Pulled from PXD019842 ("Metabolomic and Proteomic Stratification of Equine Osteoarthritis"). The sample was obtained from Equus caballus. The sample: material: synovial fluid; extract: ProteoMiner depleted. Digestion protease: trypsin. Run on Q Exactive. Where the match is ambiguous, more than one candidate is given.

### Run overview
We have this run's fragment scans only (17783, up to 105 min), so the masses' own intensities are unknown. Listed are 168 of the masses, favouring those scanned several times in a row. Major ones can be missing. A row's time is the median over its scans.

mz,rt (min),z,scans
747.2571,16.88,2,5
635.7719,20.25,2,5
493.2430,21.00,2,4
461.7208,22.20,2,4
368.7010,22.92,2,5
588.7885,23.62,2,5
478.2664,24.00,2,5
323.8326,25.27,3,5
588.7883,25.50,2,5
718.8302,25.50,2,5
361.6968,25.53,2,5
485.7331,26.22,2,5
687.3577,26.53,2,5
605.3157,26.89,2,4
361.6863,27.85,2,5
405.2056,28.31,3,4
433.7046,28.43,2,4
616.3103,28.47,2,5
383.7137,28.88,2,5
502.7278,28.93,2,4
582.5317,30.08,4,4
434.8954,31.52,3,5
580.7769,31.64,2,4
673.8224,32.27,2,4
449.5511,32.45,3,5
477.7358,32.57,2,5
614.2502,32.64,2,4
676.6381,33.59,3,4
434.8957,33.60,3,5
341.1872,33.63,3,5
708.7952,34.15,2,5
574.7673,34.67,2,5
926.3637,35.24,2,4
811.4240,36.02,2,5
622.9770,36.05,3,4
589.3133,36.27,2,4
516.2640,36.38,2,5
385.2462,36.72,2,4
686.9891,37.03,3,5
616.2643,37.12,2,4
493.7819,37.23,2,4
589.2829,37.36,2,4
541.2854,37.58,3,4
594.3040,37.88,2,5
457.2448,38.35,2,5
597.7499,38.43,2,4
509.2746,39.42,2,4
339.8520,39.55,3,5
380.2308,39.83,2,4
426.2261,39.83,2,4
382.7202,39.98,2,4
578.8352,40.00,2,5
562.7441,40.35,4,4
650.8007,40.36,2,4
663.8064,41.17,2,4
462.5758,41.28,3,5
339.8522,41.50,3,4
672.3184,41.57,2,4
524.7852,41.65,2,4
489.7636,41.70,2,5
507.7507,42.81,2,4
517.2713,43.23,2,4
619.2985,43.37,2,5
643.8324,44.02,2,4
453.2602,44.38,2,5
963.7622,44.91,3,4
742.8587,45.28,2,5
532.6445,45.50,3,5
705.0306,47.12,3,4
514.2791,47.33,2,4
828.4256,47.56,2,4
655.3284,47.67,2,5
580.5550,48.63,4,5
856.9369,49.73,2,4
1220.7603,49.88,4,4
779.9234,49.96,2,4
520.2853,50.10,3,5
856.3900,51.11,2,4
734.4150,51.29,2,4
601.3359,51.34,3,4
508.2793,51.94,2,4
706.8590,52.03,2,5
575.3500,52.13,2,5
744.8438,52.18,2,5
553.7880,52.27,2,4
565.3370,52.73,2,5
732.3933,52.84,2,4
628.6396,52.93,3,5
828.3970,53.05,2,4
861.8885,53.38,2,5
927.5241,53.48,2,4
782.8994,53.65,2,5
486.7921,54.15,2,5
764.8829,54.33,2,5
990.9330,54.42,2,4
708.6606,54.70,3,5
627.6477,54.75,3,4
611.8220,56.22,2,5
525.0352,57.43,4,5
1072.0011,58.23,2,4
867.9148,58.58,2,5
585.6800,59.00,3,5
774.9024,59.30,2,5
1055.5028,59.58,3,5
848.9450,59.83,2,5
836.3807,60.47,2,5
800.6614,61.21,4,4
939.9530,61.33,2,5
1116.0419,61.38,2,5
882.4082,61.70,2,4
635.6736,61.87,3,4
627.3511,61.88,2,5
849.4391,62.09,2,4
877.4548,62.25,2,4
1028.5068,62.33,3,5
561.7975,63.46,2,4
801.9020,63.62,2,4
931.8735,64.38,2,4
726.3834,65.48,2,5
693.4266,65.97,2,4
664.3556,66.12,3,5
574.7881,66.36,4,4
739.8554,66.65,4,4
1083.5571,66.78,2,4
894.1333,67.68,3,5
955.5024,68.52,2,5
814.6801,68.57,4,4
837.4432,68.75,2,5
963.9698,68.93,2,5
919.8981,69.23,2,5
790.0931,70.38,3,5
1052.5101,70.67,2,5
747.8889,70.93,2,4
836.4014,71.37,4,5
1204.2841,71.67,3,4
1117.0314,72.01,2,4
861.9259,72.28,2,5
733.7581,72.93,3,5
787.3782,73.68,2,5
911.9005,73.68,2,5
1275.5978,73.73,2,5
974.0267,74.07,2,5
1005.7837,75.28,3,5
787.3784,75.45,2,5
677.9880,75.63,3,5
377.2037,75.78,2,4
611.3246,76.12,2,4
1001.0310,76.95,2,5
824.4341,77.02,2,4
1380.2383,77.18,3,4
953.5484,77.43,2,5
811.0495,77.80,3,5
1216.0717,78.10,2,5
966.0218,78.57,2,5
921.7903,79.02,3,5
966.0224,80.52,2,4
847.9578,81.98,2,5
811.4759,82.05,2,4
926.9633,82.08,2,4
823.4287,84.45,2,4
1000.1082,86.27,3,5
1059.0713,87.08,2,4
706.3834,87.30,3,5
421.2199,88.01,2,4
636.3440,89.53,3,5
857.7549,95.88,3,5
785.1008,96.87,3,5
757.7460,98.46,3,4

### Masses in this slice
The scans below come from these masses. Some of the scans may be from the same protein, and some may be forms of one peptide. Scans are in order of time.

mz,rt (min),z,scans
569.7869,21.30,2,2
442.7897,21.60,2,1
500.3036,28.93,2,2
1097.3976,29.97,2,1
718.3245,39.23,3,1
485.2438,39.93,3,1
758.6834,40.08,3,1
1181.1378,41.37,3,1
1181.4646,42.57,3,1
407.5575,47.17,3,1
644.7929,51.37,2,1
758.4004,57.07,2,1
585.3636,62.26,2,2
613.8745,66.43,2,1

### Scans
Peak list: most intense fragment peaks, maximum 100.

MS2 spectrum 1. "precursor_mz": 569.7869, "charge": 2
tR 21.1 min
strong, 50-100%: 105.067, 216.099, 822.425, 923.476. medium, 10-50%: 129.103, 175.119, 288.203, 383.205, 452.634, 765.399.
Candidate peptides: {"SQTGPGEH(+57.02)LR": "60%", "SQTGPGE(+57.02)HLR": "10%"}
Positional isomers that this scan does not fully resolve.
Labelled peaks for the leading candidate:
| m/z | ion |
|---|---|
| 175.12 | y1 |
| 216.10 | b2 |
| 288.20 | y2 |
| 383.21 | y6(2+) |
| 765.40 | y6 |
| 822.43 | y7 |
| 923.48 | y8 |

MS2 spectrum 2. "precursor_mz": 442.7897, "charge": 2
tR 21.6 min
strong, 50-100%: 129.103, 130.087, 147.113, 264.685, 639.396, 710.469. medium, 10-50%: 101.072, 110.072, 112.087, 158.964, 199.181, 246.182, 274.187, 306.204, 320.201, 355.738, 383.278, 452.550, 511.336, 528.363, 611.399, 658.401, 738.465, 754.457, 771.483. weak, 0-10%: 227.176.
Candidate peptides: {"LLRQQVK": "99%"}
Labelled peaks:
| m/z | ion |
|---|---|
| 101.07 | Q immonium |
| 112.09 | R-NH3 immonium |
| 129.10 | y1-H2O |
| 130.09 | y1-NH3 |
| 147.11 | y1 |
| 199.18 | a2 |
| 227.18 | b2 |
| 246.18 | y2 |
| 320.20 | b5(2+) |
| 383.28 | b3 |
| 511.34 | b4 |
| 611.40 | a5 |
| 639.40 | b5 |
| 658.40 | y5 |
| 710.47 | a6 |
| 738.47 | b6 |
| 754.46 | y6-NH3 |
| 771.48 | y6 |

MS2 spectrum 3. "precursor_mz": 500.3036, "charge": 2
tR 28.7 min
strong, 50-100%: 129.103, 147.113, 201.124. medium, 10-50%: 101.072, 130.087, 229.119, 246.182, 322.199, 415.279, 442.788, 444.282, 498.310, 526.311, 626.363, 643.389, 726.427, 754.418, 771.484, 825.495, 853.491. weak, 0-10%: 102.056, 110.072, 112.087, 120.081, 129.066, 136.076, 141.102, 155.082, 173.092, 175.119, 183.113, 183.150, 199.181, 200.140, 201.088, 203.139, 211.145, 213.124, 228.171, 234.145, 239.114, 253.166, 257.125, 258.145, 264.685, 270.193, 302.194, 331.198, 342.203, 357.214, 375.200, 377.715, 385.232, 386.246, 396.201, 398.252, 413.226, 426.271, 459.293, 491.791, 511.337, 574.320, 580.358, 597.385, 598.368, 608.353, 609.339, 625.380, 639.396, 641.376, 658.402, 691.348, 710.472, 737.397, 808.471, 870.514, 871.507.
Compared with scan 2, this peptide measures about 115.03 Da heavier. The peaks in common include scan 2's y1, y2, y5 and y6. Moved by the same mass, divided by the ion's charge: scan 2's b2 to 342.20 (b3 here), b4 to 626.36 (b5 here), b5 to 754.42 (b6 here), b5(2+) to 377.72 (b6(2+) here), b6 to 853.49 (b7 here).
Candidate peptides: {"DLLRQQVK": "99%"}
Labelled peaks:
| m/z | ion |
|---|---|
| 101.07 | Q immonium |
| 112.09 | R-NH3 immonium |
| 129.10 | y1-H2O |
| 130.09 | y1-NH3 |
| 147.11 | y1 |
| 201.12 | a2 |
| 228.17 | y2-H2O |
| 229.12 | b2 |
| 246.18 | y2 |
| 257.13 | internal QQ |
| 270.19 | internal LR |
| 342.20 | b3 |
| 357.21 | y3-NH3 |
| 377.72 | b6(2+) |
| 386.25 | y6(2+) |
| 398.25 | internal LRQ |
| 413.23 | internal RQQ |
| 442.79 | y7(2+) |
| 491.79 | precursor-NH3(2+) |
| 511.34 | internal LLRQ |
| 526.31 | internal LRQQ |
| 598.37 | a5 |
| 608.35 | b5-H2O |
| 609.34 | b5-NH3 |
| 626.36 | b5 |
| 641.38 | y5-NH3 |
| 658.40 | y5 |
| 726.43 | a6 |
| 737.40 | b6-NH3 |
| 754.42 | b6 |
| 771.48 | y6 |
| 825.50 | a7 |
| 853.49 | b7 |

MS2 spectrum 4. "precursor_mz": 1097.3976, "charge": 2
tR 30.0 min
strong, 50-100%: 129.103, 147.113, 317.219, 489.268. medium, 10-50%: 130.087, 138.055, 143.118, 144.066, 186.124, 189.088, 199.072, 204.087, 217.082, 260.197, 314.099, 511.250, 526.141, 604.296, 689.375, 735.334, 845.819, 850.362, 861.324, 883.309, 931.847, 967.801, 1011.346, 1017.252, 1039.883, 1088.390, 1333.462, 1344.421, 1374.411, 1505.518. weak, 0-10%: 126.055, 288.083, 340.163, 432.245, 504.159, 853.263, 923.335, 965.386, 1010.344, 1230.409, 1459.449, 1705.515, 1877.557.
Candidate peptides: {"DTDGDGKGDAC(+57.02)DDDMDGDGIK and a sodium ion in place of a proton (+21.982 Da), position not fixed by the fragments": "90%"}
Labelled peaks:
| m/z | ion |
|---|---|
| 129.10 | y1-H2O |
| 130.09 | y1-NH3 |
| 147.11 | y1 |
| 186.12 | internal GK |
| 189.09 | a2 |
| 199.07 | b2-H2O |
| 217.08 | b2 |
| 260.20 | y2 |
| 288.08 | internal DGD |
| 314.10 | b3-H2O |
| 317.22 | y3 |
| 432.25 | y4 |
| 489.27 | y5 |
| 504.16 | b5 |
| 604.30 | y6 |
| 735.33 | y7 |
| 845.82 | y16(2+) |
| 850.36 | y8 |
| 853.26 | b16(2+) |
| 861.32 | b9 |
| 923.34 | y18-NH3(2+) |
| 931.85 | y18(2+) |
| 965.39 | y9 |
| 967.80 | b19(2+) |
| 1039.88 | y20(2+) |
| 1088.39 | precursor-H2O(2+) |
| 1333.46 | y12 |
| 1344.42 | b13 |
| 1459.45 | b14 |
| 1505.52 | y14 |
| 1705.52 | b16 |
| 1877.56 | b18 |

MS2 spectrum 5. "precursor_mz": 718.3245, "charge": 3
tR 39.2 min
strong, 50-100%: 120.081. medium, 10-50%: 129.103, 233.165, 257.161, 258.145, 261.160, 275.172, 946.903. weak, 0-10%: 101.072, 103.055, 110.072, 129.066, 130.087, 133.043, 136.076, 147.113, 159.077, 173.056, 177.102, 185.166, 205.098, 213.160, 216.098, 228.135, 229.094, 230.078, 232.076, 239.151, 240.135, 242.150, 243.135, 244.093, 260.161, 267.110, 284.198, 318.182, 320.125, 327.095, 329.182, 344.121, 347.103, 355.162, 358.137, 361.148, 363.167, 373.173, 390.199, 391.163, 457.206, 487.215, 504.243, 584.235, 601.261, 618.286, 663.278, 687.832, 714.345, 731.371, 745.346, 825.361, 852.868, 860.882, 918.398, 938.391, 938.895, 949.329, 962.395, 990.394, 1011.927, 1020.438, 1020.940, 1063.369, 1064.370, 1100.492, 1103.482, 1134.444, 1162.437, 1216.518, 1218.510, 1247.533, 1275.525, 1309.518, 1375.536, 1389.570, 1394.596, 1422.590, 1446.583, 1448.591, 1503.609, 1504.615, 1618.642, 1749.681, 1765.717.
Candidate peptides: {"IFGDAC(+57.02)DNC(+57.02)RNVLNNDQK": "99%"}
Labelled peaks:
| m/z | ion |
|---|---|
| 101.07 | Q immonium |
| 120.08 | F immonium |
| 129.10 | y1-H2O |
| 130.09 | y1-NH3 |
| 133.04 | C(cam) immonium |
| 147.11 | y1 |
| 173.06 | internal GD |
| 177.10 | internal FG-CO |
| 185.17 | internal VL-CO |
| 205.10 | internal FG |
| 213.16 | internal VL |
| 216.10 | internal DQ-CO |
| 228.14 | internal LN |
| 229.09 | internal NN |
| 230.08 | internal DN |
| 232.08 | internal AC(+57.02) |
| 233.17 | a2 |
| 244.09 | internal DQ |
| 257.16 | y2-H2O |
| 258.15 | y2-NH3 |
| 261.16 | b2 |
| 275.17 | y2 |
| 318.18 | b3 |
| 320.13 | internal FGD |
| 344.12 | internal NND |
| 347.10 | internal DAC(+57.02) |
| 358.14 | internal NDQ |
| 373.17 | y3-NH3 |
| 390.20 | y3 |
| 391.16 | internal FGDA |
| 457.21 | internal LNND |
| 487.22 | y4-NH3 |
| 504.24 | b5 |
| 601.26 | y5-NH3 |
| 618.29 | y5 |
| 687.83 | y11(2+) |
| 714.35 | y6-NH3 |
| 731.37 | y6 |
| 745.35 | y12(2+) |
| 825.36 | b14(2+) |
| 860.88 | y14(2+) |
| 918.40 | y15(2+) |
| 938.39 | y16-NH3(2+) |
| 938.90 | y16-NH3(2+) 13C |
| 946.90 | y16(2+) |
| 1011.93 | y17-NH3(2+) |
| 1020.44 | y17(2+) |
| 1020.94 | y17(2+) 13C |
| 1394.60 | a12 |
| 1422.59 | b12 |

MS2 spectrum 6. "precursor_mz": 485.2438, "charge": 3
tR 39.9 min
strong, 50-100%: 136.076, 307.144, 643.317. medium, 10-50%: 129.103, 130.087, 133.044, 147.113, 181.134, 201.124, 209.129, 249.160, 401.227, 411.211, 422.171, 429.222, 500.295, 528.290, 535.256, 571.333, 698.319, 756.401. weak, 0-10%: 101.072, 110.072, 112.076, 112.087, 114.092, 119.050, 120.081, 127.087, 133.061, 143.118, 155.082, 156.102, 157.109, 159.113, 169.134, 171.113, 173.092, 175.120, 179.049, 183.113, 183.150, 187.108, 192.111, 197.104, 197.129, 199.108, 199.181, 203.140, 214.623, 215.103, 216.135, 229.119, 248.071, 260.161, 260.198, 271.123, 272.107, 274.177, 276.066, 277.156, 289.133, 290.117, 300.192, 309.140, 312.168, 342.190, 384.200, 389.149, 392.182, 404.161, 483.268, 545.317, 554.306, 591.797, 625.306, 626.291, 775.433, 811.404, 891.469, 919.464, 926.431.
Candidate peptides: {"RGAGSVDLYLDC(+57.02)K": "99%"}
Labelled peaks:
| m/z | ion |
|---|---|
| 112.09 | R-NH3 immonium |
| 129.10 | y1-H2O |
| 130.09 | y1-NH3 |
| 133.04 | C(cam) immonium |
| 136.08 | Y immonium |
| 147.11 | y1 |
| 159.11 | internal SV-CO |
| 187.11 | internal SV |
| 197.10 | b2-NH3 |
| 201.12 | internal DL-CO |
| 215.10 | internal VD |
| 229.12 | internal DL |
| 248.07 | internal DC(+57.02)-CO |
| 249.16 | internal LY-CO |
| 276.07 | internal DC(+57.02) |
| 277.16 | internal LY |
| 289.13 | y2-H2O |
| 290.12 | y2-NH3 |
| 307.14 | y2 |
| 342.19 | b4 |
| 389.15 | internal LDC(+57.02) |
| 392.18 | internal DLY |
| 401.23 | a5 |
| 404.16 | y3-H2O |
| 411.21 | b5-H2O |
| 422.17 | y3 |
| 429.22 | b5 |
| 500.30 | a6 |
| 528.29 | b6 |
| 535.26 | y4 |
| 625.31 | b7-H2O |
| 626.29 | b7-NH3 |
| 643.32 | b7 |
| 698.32 | y5 |
| 756.40 | b8 |
| 811.40 | y6 |
| 891.47 | a9 |
| 919.46 | b9 |
| 926.43 | y7 |

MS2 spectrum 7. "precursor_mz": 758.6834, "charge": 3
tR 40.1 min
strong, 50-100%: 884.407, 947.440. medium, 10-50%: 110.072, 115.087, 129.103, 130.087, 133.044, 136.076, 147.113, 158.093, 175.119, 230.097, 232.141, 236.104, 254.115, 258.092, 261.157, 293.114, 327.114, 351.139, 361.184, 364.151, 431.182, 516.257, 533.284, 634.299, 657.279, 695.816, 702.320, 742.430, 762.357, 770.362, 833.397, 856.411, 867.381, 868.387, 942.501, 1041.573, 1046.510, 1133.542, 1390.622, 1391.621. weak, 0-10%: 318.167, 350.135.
Candidate peptides: {"C(+57.02)RNPELNPC(+57.02)SVNAQC(+57.02)IEGR": "99%"}
Labelled peaks:
| m/z | ion |
|---|---|
| 133.04 | a1 |
| 158.09 | y1-NH3 |
| 175.12 | y1 |
| 230.10 | internal PC(+57.02)-CO |
| 232.14 | y2 |
| 258.09 | internal PC(+57.02) |
| 361.18 | y3 |
| 431.18 | b3 |
| 634.30 | y5 |
| 657.28 | b5 |
| 695.82 | y12(2+) |
| 762.36 | y6 |
| 770.36 | b6 |
| 833.40 | y7 |
| 856.41 | a7 |
| 867.38 | b7-NH3 |
| 884.41 | b7 |
| 947.44 | y8 |
| 1046.51 | y9 |
| 1133.54 | y10 |
| 1390.62 | y12 |
| 1391.62 | y12 13C |

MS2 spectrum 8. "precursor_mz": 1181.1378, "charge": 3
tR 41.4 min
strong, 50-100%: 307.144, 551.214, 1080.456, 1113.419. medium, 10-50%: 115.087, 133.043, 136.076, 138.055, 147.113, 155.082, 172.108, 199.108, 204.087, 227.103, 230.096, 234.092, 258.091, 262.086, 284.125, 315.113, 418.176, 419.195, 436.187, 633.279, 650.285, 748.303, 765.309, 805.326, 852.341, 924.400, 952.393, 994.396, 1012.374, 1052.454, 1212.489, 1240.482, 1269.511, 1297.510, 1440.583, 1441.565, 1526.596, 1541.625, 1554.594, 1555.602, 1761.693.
Candidate peptides: {"C(+57.02)TNTRDGFQC(+57.02)GPC(+57.02)PEGYTGNGVTC(+57.02)SDVDEC(+57.02)K": "99%"}
Labelled peaks:
| m/z | ion |
|---|---|
| 133.04 | a1 |
| 136.08 | Y immonium |
| 147.11 | y1 |
| 155.08 | internal GP |
| 199.11 | internal PE-CO |
| 227.10 | internal PE |
| 230.10 | internal PC(+57.02)-CO |
| 234.09 | a2 |
| 258.09 | internal PC(+57.02) |
| 262.09 | b2 |
| 284.13 | internal PEG |
| 307.14 | y2 |
| 315.11 | internal C(+57.02)GP |
| 418.18 | y3-H2O |
| 436.19 | y3 |
| 551.21 | y4 |
| 633.28 | b5 |
| 650.29 | y5 |
| 748.30 | b6 |
| 765.31 | y6 |
| 805.33 | b7 |
| 852.34 | y7 |
| 924.40 | a8 |
| 952.39 | b8 |
| 1012.37 | y8 |
| 1052.45 | a9 |
| 1080.46 | b9 |
| 1113.42 | y9 |
| 1212.49 | y10 |
| 1240.48 | b10 |
| 1269.51 | y11 |
| 1297.51 | b11 |
| 1440.58 | y13 |
| 1526.60 | a13 |
| 1541.63 | y14 |
| 1554.59 | b13 |
| 1555.60 | b13 13C |

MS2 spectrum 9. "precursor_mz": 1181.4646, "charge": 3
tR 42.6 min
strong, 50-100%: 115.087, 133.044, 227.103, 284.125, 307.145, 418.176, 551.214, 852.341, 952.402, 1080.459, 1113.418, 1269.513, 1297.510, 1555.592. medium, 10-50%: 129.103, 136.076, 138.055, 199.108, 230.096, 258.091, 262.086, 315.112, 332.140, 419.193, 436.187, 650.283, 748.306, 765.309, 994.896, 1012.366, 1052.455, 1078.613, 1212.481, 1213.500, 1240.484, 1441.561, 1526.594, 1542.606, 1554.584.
Against scan 8, this peptide measures about 0.98 Da heavier. Recurring here: scan 8's y4, y5, y6, y7, y8, y9, y10 and y11. Shifted by that mass: scan 8's y13 to 1441.56, y14 to 1542.61.
Candidate peptides: {"C(+57.02)TNTRDGFQC(+57.02)GPC(+57.02)PEGYTGN(+0.98)GVTC(+57.02)SDVDEC(+57.02)K": "95%"}
Labelled peaks:
| m/z | ion |
|---|---|
| 129.10 | y1-H2O |
| 133.04 | a1 |
| 136.08 | Y immonium |
| 199.11 | internal PE-CO |
| 227.10 | internal PE |
| 230.10 | internal PC(+57.02)-CO |
| 258.09 | internal PC(+57.02) |
| 262.09 | b2 |
| 284.13 | internal PEG |
| 307.15 | y2 |
| 315.11 | internal C(+57.02)GP |
| 418.18 | y3-H2O |
| 436.19 | y3 |
| 551.21 | y4 |
| 650.28 | y5 |
| 748.31 | b6 |
| 765.31 | y6 |
| 852.34 | y7 |
| 952.40 | b8 |
| 994.90 | y18(2+) |
| 1012.37 | y8 |
| 1052.46 | a9 |
| 1080.46 | b9 |
| 1113.42 | y9 |
| 1212.48 | y10 |
| 1240.48 | b10 |
| 1269.51 | y11 |
| 1297.51 | b11 |
| 1441.56 | y13 |
| 1526.59 | a13 |
| 1542.61 | y14 |
| 1554.58 | b13 |
| 1555.59 | b13 13C |

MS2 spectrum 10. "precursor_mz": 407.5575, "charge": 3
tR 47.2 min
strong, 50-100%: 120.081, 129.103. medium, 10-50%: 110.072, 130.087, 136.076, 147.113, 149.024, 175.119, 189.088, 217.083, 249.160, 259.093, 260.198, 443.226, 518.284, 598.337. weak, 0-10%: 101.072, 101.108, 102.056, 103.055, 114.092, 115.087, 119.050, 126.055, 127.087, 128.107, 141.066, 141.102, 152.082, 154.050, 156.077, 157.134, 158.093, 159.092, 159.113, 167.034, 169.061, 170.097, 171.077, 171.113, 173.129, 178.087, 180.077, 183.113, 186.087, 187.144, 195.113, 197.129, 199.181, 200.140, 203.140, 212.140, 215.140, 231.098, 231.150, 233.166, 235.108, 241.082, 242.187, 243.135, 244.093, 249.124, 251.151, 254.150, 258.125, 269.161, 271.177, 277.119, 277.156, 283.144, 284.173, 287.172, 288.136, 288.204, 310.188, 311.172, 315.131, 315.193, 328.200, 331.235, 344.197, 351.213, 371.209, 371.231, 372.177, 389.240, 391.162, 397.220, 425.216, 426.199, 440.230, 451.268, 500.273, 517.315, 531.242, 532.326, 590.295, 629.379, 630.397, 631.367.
Candidate peptides: {"KAQDFLEELK": "99%"}
Labelled peaks:
| m/z | ion |
|---|---|
| 101.07 | Q immonium |
| 101.11 | a1 |
| 102.06 | E immonium |
| 120.08 | F immonium |
| 129.10 | y1-H2O |
| 130.09 | y1-NH3 |
| 147.11 | y1 |
| 183.11 | b2-NH3 |
| 200.14 | b2 |
| 242.19 | y2-H2O |
| 260.20 | y2 |
| 310.19 | b3-H2O |
| 311.17 | b3-NH3 |
| 315.13 | internal AQD |
| 328.20 | b3 |
| 371.23 | y3-H2O |
| 372.18 | internal LEE |
| 389.24 | y3 |
| 391.16 | internal QDF |
| 425.22 | b4-H2O |
| 426.20 | b4-NH3 |
| 443.23 | b4 |
| 500.27 | y4-H2O |
| 518.28 | y4 |
| 590.30 | b5 |
| 631.37 | y5 |

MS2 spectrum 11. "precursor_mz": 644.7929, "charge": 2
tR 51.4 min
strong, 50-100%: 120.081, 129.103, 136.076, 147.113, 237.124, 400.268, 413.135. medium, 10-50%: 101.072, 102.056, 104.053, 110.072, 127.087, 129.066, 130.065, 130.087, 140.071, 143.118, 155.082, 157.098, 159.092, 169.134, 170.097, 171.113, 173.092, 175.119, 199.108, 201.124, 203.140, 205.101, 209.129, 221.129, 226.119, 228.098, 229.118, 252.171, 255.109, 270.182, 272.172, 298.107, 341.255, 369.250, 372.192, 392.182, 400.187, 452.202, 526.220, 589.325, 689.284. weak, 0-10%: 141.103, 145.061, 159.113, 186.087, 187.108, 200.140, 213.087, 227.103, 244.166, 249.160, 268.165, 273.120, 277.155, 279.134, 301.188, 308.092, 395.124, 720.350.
Candidate peptides: {"GAGSVDLYLDC(+47.98)K": "90%"}
Labelled peaks:
| m/z | ion |
|---|---|
| 101.07 | a2 |
| 129.07 | b2 |
| 129.10 | y1-H2O |
| 130.09 | y1-NH3 |
| 136.08 | Y immonium |
| 147.11 | y1 |
| 186.09 | b3 |
| 255.11 | b4-H2O |
| 273.12 | b4 |
| 298.11 | y2 |
| 372.19 | b5 |
| 392.18 | internal DLY |
| 395.12 | y3-H2O |
| 413.14 | y3 |
| 526.22 | y4 |
| 689.28 | y5 |

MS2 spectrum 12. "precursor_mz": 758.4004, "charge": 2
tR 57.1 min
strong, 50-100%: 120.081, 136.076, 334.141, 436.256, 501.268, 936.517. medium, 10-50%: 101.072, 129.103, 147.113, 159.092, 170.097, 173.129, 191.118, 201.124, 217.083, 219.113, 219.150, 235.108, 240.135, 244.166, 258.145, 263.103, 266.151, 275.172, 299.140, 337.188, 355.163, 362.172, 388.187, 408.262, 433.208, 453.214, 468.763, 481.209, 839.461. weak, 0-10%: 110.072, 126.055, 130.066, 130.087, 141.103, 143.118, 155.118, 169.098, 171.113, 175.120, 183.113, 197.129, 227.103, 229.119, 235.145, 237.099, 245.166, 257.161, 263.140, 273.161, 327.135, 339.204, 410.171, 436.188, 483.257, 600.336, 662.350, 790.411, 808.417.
Candidate peptides: {"AFDFVPPAAVPEQK": "99%"}
Labelled peaks:
| m/z | ion |
|---|---|
| 101.07 | Q immonium |
| 120.08 | F immonium |
| 129.10 | y1-H2O |
| 130.09 | y1-NH3 |
| 141.10 | internal PA-CO |
| 143.12 | internal AV-CO |
| 147.11 | y1 |
| 169.10 | internal PA |
| 171.11 | internal AV |
| 191.12 | a2 |
| 197.13 | internal VP |
| 219.11 | b2 |
| 227.10 | internal PE |
| 235.11 | internal FD-CO |
| 240.14 | internal PAA |
| 257.16 | y2-H2O |
| 258.15 | y2-NH3 |
| 263.10 | internal FD |
| 266.15 | internal PPA |
| 275.17 | y2 |
| 334.14 | b3 |
| 337.19 | internal PPAA |
| 339.20 | internal PAAV |
| 355.16 | internal PEQ |
| 362.17 | internal DFV |
| 410.17 | internal FDF |
| 436.26 | internal PPAAV |
| 453.21 | a4 |
| 468.76 | y9(2+) |
| 481.21 | b4 |
| 483.26 | y4-H2O |
| 501.27 | y4 |
| 600.34 | y5 |
| 839.46 | y8 |
| 936.52 | y9 |

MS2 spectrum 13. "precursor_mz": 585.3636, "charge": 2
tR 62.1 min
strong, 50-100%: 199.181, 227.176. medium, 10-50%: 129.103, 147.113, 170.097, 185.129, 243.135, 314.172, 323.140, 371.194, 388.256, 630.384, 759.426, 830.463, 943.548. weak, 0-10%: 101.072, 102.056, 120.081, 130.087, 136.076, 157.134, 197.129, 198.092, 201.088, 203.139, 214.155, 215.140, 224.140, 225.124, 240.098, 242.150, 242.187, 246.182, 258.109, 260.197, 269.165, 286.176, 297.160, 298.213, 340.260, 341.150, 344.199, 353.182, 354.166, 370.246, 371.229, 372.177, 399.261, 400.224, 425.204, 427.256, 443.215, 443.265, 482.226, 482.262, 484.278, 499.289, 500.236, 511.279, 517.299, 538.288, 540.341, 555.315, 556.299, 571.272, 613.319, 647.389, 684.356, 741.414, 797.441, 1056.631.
Candidate peptides: {"ILLAELEQLK": "99%"}
Labelled peaks:
| m/z | ion |
|---|---|
| 101.07 | Q immonium |
| 102.06 | E immonium |
| 129.10 | y1-H2O |
| 130.09 | y1-NH3 |
| 147.11 | y1 |
| 157.13 | internal LA-CO |
| 185.13 | internal LA |
| 199.18 | a2 |
| 201.09 | internal AE |
| 214.16 | internal QL-CO |
| 215.14 | internal EL-CO |
| 225.12 | internal EL-H2O |
| 227.18 | b2 |
| 240.10 | internal EQ-H2O |
| 242.15 | internal QL |
| 242.19 | y2-H2O |
| 243.14 | internal EL |
| 258.11 | internal EQ |
| 260.20 | y2 |
| 298.21 | internal LLA |
| 314.17 | internal LAE |
| 340.26 | b3 |
| 353.18 | internal LEQ-H2O |
| 354.17 | internal ELE-H2O |
| 370.25 | y3-H2O |
| 371.19 | internal LEQ |
| 371.23 | y3-NH3 |
| 372.18 | internal ELE |
| 388.26 | y3 |
| 427.26 | internal LLAE |
| 443.22 | internal AELE |
| 484.28 | internal LEQL |
| 499.29 | y4-H2O |
| 500.24 | internal ELEQ |
| 517.30 | y4 |
| 540.34 | b5 |
| 630.38 | y5 |
| 741.41 | y6-H2O |
| 759.43 | y6 |
| 830.46 | y7 |
| 943.55 | y8 |
| 1056.63 | y9 |

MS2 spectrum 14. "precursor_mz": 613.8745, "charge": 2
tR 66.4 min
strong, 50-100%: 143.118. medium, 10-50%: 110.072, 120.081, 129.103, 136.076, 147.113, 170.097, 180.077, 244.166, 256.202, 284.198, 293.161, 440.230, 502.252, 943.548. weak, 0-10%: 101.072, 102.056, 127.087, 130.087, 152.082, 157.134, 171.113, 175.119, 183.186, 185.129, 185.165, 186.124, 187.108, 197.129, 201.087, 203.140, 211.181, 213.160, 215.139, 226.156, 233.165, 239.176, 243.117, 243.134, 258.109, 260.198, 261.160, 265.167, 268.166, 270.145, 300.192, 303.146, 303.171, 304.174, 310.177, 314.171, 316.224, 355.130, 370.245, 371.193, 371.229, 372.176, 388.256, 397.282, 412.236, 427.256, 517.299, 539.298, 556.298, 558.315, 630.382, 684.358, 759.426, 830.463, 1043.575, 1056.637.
Relative to scan 13, the neutral mass is about 57.02 Da heavier. Recurring here: scan 13's y2, y3, y4, y5, y6, y7, y8 and y9. Moved by the same mass: scan 13's b2 to 284.20, b3 to 397.28.
Candidate peptides: {"(+57.02)-ILLAELEQLK": "90%"}
Labelled peaks:
| m/z | ion |
|---|---|
| 101.07 | Q immonium |
| 102.06 | E immonium |
| 129.10 | y1-H2O |
| 130.09 | y1-NH3 |
| 143.12 | a1 |
| 147.11 | y1 |
| 171.11 | b1 |
| 256.20 | a2 |
| 260.20 | y2 |
| 284.20 | b2 |
| 314.17 | internal LAE |
| 370.25 | y3-H2O |
| 371.19 | internal LEQ |
| 371.23 | y3-NH3 |
| 372.18 | internal ELE |
| 388.26 | y3 |
| 397.28 | b3 |
| 427.26 | internal LLAE |
| 517.30 | y4 |
| 630.38 | y5 |
| 759.43 | y6 |
| 830.46 | y7 |
| 943.55 | y8 |
| 1056.64 | y9 |

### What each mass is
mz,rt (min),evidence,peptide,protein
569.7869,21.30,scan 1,SQTGPGEH(+57.02)LR (uncertain),"THBS4, if the peptide is right"
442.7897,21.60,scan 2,LLRQQVK,THBS4
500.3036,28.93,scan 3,DLLRQQVK,THBS4
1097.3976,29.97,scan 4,DTDGDGKGDAC(+57.02)DDDMDGDGIK with a sodium ion in place of a proton (+21.982 Da) (unlocalised),THBS4
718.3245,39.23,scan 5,IFGDAC(+57.02)DNC(+57.02)RNVLNNDQK,THBS4
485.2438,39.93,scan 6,RGAGSVDLYLDC(+57.02)K,THBS4
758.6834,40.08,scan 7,C(+57.02)RNPELNPC(+57.02)SVNAQC(+57.02)IEGR,THBS4
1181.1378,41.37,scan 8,C(+57.02)TNTRDGFQC(+57.02)GPC(+57.02)PEGYTGNGVTC(+57.02)SDVDEC(+57.02)K,THBS4
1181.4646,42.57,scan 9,C(+57.02)TNTRDGFQC(+57.02)GPC(+57.02)PEGYTGN(+0.98)GVTC(+57.02)SDVDEC(+57.02)K,THBS4
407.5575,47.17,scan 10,KAQDFLEELK,THBS4
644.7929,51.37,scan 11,GAGSVDLYLDC(+47.98)K,THBS4
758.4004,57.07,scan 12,AFDFVPPAAVPEQK,PGM2
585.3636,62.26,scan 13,ILLAELEQLK,VIM
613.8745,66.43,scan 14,(+57.02)-ILLAELEQLK,VIM

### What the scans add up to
- Scans 2, 3, 4, 5, 6, 7, 8, 9, 10 and 11: 9 peptides of Thrombospondin-4 (THBS4, F7E0P3). These scans cover residues 136-148, 178-187, 239-246, 301-331, 424-442 and 538-576 of its 961 residues. Scan 1 may belong here too.